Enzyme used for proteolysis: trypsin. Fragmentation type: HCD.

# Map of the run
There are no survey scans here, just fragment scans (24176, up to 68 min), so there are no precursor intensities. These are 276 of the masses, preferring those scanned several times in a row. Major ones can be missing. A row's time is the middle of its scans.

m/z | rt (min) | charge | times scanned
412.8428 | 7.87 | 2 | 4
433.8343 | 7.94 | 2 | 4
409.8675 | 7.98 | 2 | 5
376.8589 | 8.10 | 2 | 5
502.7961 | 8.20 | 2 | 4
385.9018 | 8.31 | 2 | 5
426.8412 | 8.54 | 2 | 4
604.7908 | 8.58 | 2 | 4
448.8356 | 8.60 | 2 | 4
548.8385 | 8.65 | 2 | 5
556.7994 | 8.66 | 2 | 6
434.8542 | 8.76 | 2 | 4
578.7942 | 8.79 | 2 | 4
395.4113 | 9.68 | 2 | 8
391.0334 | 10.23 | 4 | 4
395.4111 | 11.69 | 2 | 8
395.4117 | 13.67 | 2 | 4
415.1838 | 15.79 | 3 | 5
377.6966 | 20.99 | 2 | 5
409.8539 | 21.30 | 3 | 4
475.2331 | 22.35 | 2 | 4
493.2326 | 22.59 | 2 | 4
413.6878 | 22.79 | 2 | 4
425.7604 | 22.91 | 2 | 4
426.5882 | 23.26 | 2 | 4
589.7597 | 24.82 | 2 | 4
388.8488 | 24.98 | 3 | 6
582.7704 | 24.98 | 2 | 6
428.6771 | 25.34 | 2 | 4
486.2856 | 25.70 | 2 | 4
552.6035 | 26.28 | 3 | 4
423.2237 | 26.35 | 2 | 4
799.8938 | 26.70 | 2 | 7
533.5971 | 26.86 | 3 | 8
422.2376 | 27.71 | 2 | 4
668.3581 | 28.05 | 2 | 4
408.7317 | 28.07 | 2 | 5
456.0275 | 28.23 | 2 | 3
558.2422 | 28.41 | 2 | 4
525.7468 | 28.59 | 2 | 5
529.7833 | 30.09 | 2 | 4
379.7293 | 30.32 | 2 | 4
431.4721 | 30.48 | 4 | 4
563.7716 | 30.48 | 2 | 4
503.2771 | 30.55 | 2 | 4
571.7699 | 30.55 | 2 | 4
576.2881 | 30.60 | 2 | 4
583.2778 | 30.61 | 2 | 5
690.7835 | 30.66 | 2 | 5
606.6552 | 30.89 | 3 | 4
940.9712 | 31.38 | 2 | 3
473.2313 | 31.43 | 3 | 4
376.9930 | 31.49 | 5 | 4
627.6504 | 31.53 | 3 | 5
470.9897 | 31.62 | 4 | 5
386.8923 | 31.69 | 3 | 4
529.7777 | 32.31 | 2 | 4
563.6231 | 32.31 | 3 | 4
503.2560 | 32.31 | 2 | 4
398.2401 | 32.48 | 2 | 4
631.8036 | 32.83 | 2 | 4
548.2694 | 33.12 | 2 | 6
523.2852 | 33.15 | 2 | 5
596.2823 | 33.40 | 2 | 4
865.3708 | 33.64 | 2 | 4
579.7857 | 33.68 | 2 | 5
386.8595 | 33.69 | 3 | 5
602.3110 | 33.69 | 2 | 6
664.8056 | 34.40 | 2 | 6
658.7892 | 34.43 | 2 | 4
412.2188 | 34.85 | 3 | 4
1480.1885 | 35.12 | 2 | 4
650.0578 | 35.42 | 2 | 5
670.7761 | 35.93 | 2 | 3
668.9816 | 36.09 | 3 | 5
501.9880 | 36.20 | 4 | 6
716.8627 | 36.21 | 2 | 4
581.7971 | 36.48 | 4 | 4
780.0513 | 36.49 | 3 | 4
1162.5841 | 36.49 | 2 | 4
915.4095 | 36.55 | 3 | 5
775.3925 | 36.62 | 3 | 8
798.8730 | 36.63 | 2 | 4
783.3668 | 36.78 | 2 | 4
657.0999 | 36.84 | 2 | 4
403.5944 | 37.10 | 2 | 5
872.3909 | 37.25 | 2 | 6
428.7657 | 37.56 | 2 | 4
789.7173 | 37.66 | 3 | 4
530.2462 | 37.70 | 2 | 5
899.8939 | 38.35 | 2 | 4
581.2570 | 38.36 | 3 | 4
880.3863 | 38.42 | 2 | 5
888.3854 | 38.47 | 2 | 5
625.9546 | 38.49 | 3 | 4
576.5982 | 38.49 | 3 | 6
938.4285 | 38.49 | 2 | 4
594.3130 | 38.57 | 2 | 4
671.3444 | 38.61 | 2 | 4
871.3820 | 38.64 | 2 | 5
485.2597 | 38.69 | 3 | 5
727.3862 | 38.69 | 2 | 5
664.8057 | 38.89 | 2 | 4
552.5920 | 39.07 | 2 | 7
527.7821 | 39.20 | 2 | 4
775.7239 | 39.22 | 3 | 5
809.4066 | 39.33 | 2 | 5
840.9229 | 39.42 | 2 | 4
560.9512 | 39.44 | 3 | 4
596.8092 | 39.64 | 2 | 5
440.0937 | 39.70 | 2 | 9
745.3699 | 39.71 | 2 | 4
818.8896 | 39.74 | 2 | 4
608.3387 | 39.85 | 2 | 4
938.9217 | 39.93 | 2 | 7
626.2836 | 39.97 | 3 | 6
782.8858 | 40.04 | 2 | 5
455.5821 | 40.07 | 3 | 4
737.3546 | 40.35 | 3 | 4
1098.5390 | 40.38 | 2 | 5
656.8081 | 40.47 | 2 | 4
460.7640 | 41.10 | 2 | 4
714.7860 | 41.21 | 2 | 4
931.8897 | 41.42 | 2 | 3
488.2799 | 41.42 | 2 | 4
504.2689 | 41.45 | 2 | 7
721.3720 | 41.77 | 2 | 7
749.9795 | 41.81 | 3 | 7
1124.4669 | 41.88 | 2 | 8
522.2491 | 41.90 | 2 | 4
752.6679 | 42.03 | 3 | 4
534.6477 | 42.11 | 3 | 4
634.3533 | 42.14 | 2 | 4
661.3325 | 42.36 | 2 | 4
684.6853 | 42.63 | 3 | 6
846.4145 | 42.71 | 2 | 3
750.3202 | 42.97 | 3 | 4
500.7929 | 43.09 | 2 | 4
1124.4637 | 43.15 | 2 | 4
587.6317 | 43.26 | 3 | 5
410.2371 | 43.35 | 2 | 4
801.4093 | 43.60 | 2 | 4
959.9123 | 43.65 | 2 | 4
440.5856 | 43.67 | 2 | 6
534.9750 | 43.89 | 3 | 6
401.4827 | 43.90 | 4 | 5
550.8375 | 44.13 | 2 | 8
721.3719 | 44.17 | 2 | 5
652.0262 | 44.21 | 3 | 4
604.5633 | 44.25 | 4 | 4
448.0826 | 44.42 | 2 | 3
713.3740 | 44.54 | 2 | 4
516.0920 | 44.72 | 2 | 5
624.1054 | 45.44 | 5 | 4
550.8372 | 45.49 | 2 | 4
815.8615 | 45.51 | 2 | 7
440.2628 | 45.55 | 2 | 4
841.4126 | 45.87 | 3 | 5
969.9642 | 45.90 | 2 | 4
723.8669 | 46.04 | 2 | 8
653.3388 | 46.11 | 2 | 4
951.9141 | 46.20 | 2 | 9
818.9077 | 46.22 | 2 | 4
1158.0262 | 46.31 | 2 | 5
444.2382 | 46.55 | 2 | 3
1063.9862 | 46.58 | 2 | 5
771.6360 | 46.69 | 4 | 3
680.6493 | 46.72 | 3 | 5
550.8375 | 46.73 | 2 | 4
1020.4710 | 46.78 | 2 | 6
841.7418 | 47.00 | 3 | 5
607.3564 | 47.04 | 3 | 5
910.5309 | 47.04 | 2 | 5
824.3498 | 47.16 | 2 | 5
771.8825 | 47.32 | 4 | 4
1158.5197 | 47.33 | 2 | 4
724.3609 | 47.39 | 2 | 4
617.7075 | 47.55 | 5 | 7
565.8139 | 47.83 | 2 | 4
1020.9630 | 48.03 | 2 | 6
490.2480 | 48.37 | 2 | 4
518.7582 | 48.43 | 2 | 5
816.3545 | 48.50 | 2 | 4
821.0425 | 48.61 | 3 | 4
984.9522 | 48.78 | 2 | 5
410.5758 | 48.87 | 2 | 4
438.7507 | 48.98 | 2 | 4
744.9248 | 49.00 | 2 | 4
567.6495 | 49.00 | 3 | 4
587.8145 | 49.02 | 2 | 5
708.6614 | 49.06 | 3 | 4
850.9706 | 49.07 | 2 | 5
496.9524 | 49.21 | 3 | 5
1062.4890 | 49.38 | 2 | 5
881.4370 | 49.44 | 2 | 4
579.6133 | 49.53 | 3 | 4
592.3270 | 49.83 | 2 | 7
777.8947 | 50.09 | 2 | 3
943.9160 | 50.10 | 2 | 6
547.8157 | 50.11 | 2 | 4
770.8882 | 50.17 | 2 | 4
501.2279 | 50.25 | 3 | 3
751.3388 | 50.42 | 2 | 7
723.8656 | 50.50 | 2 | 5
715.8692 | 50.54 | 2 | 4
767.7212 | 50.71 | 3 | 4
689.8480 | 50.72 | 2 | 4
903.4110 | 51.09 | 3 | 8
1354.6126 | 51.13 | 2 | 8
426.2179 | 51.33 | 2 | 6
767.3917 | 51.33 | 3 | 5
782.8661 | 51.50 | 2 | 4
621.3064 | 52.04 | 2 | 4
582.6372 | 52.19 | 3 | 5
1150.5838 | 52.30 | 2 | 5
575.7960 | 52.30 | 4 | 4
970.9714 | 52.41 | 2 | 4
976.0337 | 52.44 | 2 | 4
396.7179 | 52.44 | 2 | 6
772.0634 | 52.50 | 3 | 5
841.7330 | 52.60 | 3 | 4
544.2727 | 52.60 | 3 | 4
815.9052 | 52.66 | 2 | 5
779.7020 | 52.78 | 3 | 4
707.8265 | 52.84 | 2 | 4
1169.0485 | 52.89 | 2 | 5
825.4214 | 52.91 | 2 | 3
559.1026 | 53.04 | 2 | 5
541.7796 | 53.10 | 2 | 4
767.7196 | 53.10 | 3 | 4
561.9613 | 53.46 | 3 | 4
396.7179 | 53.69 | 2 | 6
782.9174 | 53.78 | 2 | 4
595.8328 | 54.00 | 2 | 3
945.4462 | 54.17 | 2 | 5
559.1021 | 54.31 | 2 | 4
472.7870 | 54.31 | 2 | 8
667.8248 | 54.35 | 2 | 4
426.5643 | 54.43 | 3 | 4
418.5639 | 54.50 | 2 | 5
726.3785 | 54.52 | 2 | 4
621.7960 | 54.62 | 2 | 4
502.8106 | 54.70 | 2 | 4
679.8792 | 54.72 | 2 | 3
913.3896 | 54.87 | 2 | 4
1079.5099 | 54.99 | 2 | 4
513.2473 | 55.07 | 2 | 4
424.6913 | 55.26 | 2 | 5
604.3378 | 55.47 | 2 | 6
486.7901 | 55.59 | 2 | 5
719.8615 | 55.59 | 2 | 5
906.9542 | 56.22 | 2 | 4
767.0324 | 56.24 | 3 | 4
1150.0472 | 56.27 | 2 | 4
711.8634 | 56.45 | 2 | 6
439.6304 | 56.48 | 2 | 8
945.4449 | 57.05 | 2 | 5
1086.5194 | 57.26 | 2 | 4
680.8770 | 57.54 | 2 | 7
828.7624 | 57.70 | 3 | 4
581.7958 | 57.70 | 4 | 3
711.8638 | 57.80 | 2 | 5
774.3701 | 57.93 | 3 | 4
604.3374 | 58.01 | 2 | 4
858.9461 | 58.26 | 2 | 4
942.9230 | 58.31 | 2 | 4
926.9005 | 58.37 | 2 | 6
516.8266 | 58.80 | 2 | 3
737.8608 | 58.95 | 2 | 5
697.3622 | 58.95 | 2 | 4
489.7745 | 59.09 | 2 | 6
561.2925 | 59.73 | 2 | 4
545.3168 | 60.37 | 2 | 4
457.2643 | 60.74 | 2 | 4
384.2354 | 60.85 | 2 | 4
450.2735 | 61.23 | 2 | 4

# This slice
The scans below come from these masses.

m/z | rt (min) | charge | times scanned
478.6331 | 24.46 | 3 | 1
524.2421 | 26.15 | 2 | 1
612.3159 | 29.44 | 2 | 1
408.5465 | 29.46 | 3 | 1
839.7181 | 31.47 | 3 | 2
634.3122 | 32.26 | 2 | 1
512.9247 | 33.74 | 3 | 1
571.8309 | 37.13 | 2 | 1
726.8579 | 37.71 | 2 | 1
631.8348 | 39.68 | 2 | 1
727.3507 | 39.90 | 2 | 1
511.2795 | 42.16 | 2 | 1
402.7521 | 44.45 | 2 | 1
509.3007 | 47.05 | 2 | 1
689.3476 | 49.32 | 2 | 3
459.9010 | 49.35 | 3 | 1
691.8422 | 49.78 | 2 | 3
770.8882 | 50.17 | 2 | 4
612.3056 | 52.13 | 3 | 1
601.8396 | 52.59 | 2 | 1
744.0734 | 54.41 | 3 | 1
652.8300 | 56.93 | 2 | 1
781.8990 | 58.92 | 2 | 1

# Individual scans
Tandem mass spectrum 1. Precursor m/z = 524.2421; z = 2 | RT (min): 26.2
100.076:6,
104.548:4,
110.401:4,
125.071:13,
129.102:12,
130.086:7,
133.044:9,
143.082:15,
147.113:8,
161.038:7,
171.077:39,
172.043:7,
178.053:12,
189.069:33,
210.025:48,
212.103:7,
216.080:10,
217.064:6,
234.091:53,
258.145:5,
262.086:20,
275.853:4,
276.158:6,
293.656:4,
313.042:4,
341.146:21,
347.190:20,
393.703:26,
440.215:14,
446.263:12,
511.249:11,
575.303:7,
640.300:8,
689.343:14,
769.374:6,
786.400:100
Matched peaks:
mz,ion
147.113,y1
276.158,y2
347.190,y3
446.263,y4
575.303,y5
689.343,y6
786.400,y7
393.703,y7^2
262.086,b2
129.102,y1-18
130.086,y1-17
258.145,y2-18
769.374,y7-17
133.044,a1
234.091,a2
212.103,internal PN
341.146,internal PNE
440.215,internal PNEV
511.249,internal PNEVA
First choice: C[Carbamidomethyl]TPNEVAEK (very strong)

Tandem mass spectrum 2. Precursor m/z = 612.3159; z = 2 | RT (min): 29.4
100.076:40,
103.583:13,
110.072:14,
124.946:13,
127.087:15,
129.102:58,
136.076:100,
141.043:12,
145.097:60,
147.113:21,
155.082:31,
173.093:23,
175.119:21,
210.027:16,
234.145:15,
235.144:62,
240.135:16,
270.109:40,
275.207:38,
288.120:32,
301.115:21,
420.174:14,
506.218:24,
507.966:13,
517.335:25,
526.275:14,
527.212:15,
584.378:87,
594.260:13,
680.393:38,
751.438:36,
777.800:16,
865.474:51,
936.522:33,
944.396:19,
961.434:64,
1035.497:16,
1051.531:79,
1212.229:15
Matched peaks:
mz,ion
147.113,y1
275.207,y2
517.335,y4
680.393,y5
751.438,y6
865.474,y7
936.522,y8
1051.531,y9
526.275,y9^2
173.093,b2
288.120,b3
129.102,y1-18
155.082,b2-18
270.109,b3-18
527.212,b6-17
145.097,a2
301.115,internal DAN
136.076,imm. Y
First choice: ATDANAYLEKK (very strong)

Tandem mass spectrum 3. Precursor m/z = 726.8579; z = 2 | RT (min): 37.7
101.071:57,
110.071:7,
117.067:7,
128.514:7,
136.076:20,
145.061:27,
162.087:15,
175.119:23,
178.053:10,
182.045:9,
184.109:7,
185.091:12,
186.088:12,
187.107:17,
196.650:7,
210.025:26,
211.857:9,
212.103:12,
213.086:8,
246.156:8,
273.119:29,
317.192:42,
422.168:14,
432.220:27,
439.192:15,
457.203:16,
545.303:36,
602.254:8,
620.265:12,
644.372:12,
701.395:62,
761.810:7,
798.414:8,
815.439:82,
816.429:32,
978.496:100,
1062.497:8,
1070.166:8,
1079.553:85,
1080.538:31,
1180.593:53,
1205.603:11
Matched peaks:
mz,ion
175.119,y1
246.156,y2
317.192,y3
432.220,y4
545.303,y5
644.372,y6
701.395,y7
815.439,y8
978.496,y9
1079.553,y10
1180.593,y11
145.061,b2
273.119,b3
798.414,y8-17
457.203,b5-18
620.265,b6-18
117.067,a2
186.088,internal GQ
101.071,imm. Q
136.076,imm. Y
First choice: SGQTTYNGVIDAAR (very strong)

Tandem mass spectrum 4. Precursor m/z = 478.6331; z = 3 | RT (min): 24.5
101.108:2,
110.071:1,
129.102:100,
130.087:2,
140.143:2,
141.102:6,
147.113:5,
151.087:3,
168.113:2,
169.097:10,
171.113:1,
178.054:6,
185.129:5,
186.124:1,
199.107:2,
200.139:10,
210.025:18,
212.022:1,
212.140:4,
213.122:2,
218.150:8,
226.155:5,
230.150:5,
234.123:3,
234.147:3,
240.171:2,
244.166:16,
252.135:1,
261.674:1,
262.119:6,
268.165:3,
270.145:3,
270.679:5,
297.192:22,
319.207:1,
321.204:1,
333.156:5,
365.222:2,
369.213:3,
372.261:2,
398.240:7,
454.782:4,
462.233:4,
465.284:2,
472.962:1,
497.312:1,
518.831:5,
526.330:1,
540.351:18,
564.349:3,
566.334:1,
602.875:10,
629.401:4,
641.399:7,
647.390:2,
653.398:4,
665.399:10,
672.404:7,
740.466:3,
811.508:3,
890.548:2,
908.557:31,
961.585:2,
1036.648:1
Matched peaks:
mz,ion
147.113,y1
244.166,y2
372.261,y3
540.351,y5
270.679,y5^2
641.399,y6
321.204,y6^2
740.466,y7
811.508,y8
908.557,y9
454.782,y9^2
1036.648,y10
518.831,y10^2
602.875,y12^2
653.398,y13^2
230.150,b2
398.240,b4
526.330,b5
129.102,y1-18
130.087,y1-17
226.155,y2-18
890.548,y9-18
212.140,b2-18
213.122,b2-17
101.108,a1
472.962,precursor-17^3
252.135,internal TPA-18
268.165,internal PAV
270.145,internal TPA
297.192,internal PAK
369.213,internal PAVT
465.284,internal PAKPA
564.349,internal PAKPAV
First choice: KTPAKPAVTPAKPK (very strong)

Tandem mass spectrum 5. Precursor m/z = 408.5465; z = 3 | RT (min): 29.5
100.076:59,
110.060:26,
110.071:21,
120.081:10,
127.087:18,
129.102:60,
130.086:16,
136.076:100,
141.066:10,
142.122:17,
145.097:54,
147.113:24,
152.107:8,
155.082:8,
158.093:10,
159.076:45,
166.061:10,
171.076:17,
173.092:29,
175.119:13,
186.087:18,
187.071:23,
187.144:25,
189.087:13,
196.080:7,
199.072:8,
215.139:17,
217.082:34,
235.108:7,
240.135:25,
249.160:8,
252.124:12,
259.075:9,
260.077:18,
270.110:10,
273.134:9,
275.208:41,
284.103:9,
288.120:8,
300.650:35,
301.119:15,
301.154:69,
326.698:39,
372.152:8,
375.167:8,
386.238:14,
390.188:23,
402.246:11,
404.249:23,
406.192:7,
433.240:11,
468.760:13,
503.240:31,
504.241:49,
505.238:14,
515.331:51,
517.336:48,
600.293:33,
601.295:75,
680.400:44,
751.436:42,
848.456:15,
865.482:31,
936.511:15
The same neutral mass as scan 2, at another charge and at about the same time. Shared peaks include that scan's b3, y1, y2, y4, y5, y6, y7 and y8.
Matched peaks:
mz,ion
147.113,y1
275.208,y2
404.249,y3
517.336,y4
680.400,y5
751.436,y6
865.482,y7
433.240,y7^2
936.511,y8
468.760,y8^2
173.092,b2
288.120,b3
129.102,y1-18
130.086,y1-17
386.238,y3-18
848.456,y7-17
155.082,b2-18
270.110,b3-18
145.097,a2
372.152,internal DANA
136.076,imm. Y
First choice: ATDANAYLEKK (very strong)

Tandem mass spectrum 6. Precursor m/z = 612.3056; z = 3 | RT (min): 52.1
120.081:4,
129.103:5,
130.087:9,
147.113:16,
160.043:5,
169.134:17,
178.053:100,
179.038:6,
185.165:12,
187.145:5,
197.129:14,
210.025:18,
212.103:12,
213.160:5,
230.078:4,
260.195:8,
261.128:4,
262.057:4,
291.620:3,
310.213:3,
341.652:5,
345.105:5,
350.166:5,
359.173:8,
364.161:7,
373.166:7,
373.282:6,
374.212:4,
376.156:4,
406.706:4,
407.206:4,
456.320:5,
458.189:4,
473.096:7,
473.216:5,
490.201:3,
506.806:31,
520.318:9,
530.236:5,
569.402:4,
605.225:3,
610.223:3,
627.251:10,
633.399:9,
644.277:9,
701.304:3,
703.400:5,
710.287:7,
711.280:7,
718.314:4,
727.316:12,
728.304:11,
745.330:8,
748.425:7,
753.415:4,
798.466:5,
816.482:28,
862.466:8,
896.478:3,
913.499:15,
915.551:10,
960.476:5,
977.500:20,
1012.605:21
Matched peaks:
mz,ion
147.113,y1
260.195,y2
373.282,y3
187.145,y3^2
520.318,y4
633.399,y5
748.425,y6
862.466,y7
977.500,y8
212.103,b2
359.173,b3
473.216,b4
530.236,b5
644.277,b6
745.330,b7
129.103,y1-18
130.087,y1-17
456.320,y4-64
569.402,y5-64
913.499,y8-64
960.476,y8-17
627.251,b6-17
727.316,b7-18
728.304,b7-17
345.105,internal DND
374.212,internal IM[Oxidation]L
376.156,internal DIM[Oxidation]
458.189,internal LDND
120.081,imm. F
First choice: PNFNGNTLDNDIM[Oxidation]LIK (very strong)

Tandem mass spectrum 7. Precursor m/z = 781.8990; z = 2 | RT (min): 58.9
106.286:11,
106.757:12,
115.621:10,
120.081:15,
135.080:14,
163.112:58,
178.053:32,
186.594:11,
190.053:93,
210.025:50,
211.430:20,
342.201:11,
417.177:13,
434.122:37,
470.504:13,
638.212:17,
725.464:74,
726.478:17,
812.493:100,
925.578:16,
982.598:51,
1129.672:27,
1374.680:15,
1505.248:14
Matched peaks:
mz,ion
725.464,y7
812.493,y8
925.578,y9
982.598,y10
1129.672,y11
190.053,b1
434.122,b3
638.212,b5
120.081,imm. F
First choice: [Acetyl]-M[Oxidation]EDFGLSPGVVVVR (strong)

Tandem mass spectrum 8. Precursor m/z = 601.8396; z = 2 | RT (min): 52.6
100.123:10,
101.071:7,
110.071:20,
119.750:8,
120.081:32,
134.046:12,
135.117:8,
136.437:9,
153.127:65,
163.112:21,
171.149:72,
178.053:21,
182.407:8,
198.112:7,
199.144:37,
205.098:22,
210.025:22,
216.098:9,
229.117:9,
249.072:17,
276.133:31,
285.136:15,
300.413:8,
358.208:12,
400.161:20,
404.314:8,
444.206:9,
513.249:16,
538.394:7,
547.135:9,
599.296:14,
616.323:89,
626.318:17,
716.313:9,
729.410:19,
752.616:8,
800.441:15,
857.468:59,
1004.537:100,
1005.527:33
Matched peaks:
mz,ion
616.323,y5
729.410,y6
800.441,y7
857.468,y8
1004.537,y9
199.144,b2
599.296,y5-17
171.149,a2
205.098,internal FG
276.133,internal FGA
120.081,imm. F
First choice: VVFGALPC[Carbamidomethyl]LAR (very strong)

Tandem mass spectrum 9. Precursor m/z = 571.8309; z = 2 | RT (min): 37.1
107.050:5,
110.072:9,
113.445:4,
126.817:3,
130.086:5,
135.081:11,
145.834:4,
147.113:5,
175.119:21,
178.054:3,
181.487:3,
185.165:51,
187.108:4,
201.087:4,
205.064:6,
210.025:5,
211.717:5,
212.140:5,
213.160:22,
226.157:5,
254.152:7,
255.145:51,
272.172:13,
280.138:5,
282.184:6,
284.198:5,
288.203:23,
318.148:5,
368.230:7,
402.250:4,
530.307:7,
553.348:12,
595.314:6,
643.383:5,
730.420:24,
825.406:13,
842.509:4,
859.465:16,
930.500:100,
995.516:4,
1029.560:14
Matched peaks:
mz,ion
175.119,y1
402.250,y3
530.307,y4
643.383,y5
730.420,y6
859.465,y7
930.500,y8
1029.560,y9
213.160,b2
284.198,b3
185.165,a2
201.087,internal AE
First choice: IVAESLQQVR (very strong)

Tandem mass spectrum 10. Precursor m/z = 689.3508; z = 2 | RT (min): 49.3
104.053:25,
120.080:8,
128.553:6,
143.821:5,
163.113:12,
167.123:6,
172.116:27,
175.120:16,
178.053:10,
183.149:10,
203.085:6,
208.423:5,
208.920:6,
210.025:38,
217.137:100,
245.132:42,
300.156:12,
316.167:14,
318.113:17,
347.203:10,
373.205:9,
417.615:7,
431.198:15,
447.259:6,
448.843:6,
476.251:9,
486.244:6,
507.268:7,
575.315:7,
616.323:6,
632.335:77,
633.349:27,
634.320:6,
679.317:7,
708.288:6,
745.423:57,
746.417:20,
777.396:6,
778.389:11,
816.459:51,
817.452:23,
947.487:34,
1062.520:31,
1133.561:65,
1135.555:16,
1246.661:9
Matched peaks:
mz,ion
175.120,y1
347.203,y3
476.251,y4
575.315,y5
632.335,y6
745.423,y7
816.459,y8
947.487,y9
1062.520,y10
1133.561,y11
1246.661,y12
245.132,b2
316.167,b3
431.198,b4
217.137,a2
203.085,internal MA
300.156,internal LAD
318.113,internal ADM
104.053,imm. M
First choice: MLADMAIGVETAR (strong)

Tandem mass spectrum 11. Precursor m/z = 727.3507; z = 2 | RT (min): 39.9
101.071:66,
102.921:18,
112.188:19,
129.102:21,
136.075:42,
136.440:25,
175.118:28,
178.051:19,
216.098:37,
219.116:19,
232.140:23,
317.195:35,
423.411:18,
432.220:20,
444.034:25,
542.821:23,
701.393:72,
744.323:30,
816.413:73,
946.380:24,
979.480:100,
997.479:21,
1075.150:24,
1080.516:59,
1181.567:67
Against scan 3, this peptide measures about 0.99 Da heavier. Recurring here: scan 3's y1, y3, y4 and y7. Moved by the same mass: scan 3's y8 to 816.413, y9 to 979.480, y10 to 1080.516, y11 to 1181.567.
Matched peaks:
mz,ion
175.118,y1
317.195,y3
432.220,y4
701.393,y7
816.413,y8
979.480,y9
1080.516,y10
1181.567,y11
101.071,imm. Q
136.075,imm. Y
First choice: SGQTTYN[Deamidated]GVIDAAR (very strong)

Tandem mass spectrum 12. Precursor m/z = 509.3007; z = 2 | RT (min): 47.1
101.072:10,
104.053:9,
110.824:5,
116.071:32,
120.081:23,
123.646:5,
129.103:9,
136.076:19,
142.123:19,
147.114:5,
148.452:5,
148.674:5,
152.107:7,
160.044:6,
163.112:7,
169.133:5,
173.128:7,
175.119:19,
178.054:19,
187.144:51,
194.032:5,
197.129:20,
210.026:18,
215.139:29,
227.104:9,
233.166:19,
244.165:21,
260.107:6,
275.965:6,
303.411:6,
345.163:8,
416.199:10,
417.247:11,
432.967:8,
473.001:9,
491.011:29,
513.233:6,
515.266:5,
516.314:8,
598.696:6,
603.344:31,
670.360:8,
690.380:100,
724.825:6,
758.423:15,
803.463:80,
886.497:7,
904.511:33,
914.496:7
Matched peaks:
mz,ion
175.119,y1
417.247,y3
516.314,y4
603.344,y5
690.380,y6
803.463,y7
904.511,y8
215.139,b2
886.497,y8-18
197.129,b2-18
187.144,a2
First choice: LTISSVLER (very strong)

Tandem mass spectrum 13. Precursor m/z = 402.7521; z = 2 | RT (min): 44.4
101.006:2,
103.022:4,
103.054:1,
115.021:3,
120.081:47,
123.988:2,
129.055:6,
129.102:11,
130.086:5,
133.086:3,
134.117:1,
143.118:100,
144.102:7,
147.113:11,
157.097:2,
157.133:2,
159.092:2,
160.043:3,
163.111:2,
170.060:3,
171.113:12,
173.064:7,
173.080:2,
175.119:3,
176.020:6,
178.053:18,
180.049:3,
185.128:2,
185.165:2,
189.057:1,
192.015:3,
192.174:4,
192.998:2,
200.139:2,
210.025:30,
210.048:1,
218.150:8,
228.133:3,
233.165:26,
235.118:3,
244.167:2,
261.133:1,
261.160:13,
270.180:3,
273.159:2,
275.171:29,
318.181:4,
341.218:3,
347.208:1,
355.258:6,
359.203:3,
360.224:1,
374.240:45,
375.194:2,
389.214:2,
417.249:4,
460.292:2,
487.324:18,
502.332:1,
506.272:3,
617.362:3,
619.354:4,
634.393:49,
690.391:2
Matched peaks:
mz,ion
147.113,y1
218.150,y2
275.171,y3
374.240,y4
487.324,y5
244.167,y5^2
634.393,y6
171.113,b2
318.181,b3
129.102,y1-18
130.086,y1-17
200.139,y2-18
617.362,y6-17
143.118,a2
157.097,internal VG
228.133,internal VGA
233.165,internal IF-28
261.160,internal IF
270.180,internal IVG
341.218,internal IVGA
417.249,internal FIVG
120.081,imm. F
First choice: GIFIVGAK (strong)

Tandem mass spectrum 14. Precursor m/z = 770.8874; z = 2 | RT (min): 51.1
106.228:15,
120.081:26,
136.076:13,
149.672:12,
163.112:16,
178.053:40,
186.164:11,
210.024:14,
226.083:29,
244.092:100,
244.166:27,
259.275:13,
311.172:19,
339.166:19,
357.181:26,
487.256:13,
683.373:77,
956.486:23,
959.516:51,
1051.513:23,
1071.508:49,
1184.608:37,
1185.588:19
Matched peaks:
mz,ion
244.166,y2
487.256,y5
683.373,y7
956.486,y9
1071.508,y10
1184.608,y11
244.092,b2
357.181,b3
226.083,b2-18
339.166,b3-18
First choice: ENIIDC[Carbamidomethyl]LPVGDAPK (very strong)

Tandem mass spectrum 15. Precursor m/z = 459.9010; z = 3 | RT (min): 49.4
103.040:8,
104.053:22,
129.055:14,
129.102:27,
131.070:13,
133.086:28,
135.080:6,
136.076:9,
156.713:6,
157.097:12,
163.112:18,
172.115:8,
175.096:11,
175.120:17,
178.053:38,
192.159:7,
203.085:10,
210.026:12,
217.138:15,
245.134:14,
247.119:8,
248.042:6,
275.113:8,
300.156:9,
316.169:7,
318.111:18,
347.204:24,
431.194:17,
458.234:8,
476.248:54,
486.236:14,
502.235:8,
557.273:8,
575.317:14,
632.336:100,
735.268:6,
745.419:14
Same neutral mass as scan 10, in a different charge state and at about the same time. The peaks in common include that scan's b3, b4, y1, y3, y4, y5, y6 and y7.
Matched peaks:
mz,ion
175.120,y1
347.204,y3
476.248,y4
575.317,y5
632.336,y6
745.419,y7
245.134,b2
316.169,b3
431.194,b4
458.234,y4-18
217.138,a2
129.102,internal GV-28
157.097,internal GV
203.085,internal MA
300.156,internal LAD
318.111,internal ADM
104.053,imm. M
First choice: MLADMAIGVETAR (very strong)

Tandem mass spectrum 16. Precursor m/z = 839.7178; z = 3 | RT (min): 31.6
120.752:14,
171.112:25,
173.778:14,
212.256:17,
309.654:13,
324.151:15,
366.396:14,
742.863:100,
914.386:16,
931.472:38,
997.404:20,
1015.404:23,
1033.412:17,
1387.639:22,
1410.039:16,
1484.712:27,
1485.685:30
Matched peaks:
mz,ion
931.472,y8
1387.639,y12
1484.712,y13
742.863,y13^2
1033.412,b10
914.386,b9-18
1015.404,b10-18
171.112,a2
First choice: TPTEN[Deamidated]GTTETPPEETPEKATEEK (weak)

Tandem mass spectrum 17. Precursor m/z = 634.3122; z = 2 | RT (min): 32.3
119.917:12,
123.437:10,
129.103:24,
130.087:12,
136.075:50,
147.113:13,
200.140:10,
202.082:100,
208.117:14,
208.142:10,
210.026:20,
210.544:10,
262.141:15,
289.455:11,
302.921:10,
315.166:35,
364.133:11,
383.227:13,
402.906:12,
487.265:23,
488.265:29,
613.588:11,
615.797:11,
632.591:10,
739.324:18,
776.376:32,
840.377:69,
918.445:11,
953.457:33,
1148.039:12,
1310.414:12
Matched peaks:
mz,ion
147.113,y1
739.324,y6
840.377,y7
953.457,y8
202.082,b2
315.166,b3
129.103,y1-18
130.087,y1-17
776.376,y7-64
First choice: SNLITTM[Oxidation]ENTK (very strong)

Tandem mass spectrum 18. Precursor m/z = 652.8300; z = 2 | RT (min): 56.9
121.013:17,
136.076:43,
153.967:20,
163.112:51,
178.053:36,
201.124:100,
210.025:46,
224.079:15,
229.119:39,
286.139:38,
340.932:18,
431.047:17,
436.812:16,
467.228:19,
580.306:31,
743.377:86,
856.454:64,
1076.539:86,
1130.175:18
Matched peaks:
mz,ion
467.228,y3
580.306,y4
743.377,y5
856.454,y6
1076.539,y8
229.119,b2
286.139,b3
201.124,a2
136.076,imm. Y
First choice: DLGYLYLYER (very strong)

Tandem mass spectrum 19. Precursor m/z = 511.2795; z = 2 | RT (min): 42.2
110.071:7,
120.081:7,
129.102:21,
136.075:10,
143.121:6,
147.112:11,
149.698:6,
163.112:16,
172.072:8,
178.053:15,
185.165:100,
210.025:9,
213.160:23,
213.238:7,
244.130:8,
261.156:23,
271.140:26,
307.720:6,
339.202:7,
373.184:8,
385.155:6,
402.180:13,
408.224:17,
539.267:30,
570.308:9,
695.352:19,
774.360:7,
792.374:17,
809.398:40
Matched peaks:
mz,ion
147.112,y1
261.156,y2
408.224,y3
539.267,y4
695.352,y6
809.398,y7
213.160,b2
129.102,y1-18
244.130,y2-17
792.374,y7-17
185.165,a2
172.072,internal NG
271.140,internal NGV
402.180,internal NGVM
120.081,imm. F
First choice: VLNGVMFNK (very strong)

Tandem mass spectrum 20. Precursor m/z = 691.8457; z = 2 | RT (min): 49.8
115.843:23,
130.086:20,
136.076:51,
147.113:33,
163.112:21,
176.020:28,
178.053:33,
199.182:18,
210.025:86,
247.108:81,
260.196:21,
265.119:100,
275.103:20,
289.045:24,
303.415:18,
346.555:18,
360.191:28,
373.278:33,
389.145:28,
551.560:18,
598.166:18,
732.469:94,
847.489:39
Matched peaks:
mz,ion
147.113,y1
260.196,y2
373.278,y3
732.469,y6
847.489,y7
130.086,y1-17
275.103,b2-18
389.145,b3-18
265.119,a2
360.191,internal PVY
136.076,imm. Y
First choice: EYNEDPVYLLK (very strong)

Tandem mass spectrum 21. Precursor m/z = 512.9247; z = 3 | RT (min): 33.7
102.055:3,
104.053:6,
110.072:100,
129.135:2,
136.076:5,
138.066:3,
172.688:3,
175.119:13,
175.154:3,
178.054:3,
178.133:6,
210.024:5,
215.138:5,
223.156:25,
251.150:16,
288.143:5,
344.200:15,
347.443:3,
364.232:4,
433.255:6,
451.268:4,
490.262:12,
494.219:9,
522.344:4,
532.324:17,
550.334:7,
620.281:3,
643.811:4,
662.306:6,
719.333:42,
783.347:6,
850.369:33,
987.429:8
Matched peaks:
mz,ion
175.119,y1
490.262,y4
662.306,y6
719.333,y7
850.369,y8
987.429,y9
494.219,y9^2
643.811,y12^2
251.150,b2
364.232,b3
451.268,b4
550.334,b5
344.200,b6^2
433.255,b4-18
532.324,b5-18
223.156,a2
102.055,imm. E
104.053,imm. M
110.072,imm. H
First choice: HIISVHMGGDSVER (very strong)

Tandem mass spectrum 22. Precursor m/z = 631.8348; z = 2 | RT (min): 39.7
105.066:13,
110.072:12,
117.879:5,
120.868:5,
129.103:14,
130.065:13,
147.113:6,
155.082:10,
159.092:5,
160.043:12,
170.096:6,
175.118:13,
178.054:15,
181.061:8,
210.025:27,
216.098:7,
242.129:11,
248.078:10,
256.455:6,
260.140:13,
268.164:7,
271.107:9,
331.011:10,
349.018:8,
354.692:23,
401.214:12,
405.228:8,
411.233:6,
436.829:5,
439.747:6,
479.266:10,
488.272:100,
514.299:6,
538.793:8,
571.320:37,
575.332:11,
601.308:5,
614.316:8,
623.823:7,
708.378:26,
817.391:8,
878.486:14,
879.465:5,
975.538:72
Matched peaks:
mz,ion
175.118,y1
401.214,y3
514.299,y4
571.320,y5
708.378,y6
354.692,y6^2
411.233,y7^2
878.486,y8
439.747,y8^2
975.538,y9
488.272,y9^2
538.793,y10^2
479.266,y9-18^2
260.140,a2
155.082,internal PG
268.164,internal PGL
575.332,internal PGLHGL
110.072,imm. H
159.092,imm. W
First choice: WTPGLHGLPER (very strong)

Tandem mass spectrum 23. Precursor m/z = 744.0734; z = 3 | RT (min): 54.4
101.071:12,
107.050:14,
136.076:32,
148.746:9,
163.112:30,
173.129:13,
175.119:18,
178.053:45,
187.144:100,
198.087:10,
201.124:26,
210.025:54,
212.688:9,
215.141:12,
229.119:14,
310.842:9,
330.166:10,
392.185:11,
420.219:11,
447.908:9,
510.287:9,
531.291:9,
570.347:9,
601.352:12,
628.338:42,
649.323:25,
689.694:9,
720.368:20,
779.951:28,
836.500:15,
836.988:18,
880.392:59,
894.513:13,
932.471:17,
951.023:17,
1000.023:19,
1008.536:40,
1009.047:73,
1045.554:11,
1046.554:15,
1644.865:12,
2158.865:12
Matched peaks: no ion series assigned
First choice: not identified

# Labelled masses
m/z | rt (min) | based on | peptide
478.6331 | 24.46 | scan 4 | KTPAKPAVTPAKPK
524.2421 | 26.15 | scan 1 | C[Carbamidomethyl]TPNEVAEK
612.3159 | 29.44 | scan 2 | ATDANAYLEKK
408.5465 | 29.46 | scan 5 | ATDANAYLEKK
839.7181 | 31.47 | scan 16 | TPTEN[Deamidated]GTTETPPEETPEKATEEK (uncertain)
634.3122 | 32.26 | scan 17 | SNLITTM[Oxidation]ENTK
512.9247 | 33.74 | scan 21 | HIISVHMGGDSVER
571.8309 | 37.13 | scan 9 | IVAESLQQVR
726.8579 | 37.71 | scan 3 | SGQTTYNGVIDAAR
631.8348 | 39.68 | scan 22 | WTPGLHGLPER
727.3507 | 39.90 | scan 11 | SGQTTYN[Deamidated]GVIDAAR
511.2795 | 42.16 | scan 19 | VLNGVMFNK
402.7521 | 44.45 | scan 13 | GIFIVGAK
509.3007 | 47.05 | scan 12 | LTISSVLER
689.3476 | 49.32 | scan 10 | MLADMAIGVETAR
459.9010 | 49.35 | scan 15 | MLADMAIGVETAR
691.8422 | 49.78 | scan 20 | EYNEDPVYLLK
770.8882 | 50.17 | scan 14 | ENIIDC[Carbamidomethyl]LPVGDAPK
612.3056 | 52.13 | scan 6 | PNFNGNTLDNDIM[Oxidation]LIK
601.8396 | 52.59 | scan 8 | VVFGALPC[Carbamidomethyl]LAR
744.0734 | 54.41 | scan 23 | unassigned
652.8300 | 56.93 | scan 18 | DLGYLYLYER
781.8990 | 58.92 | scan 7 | [Acetyl]-M[Oxidation]EDFGLSPGVVVVR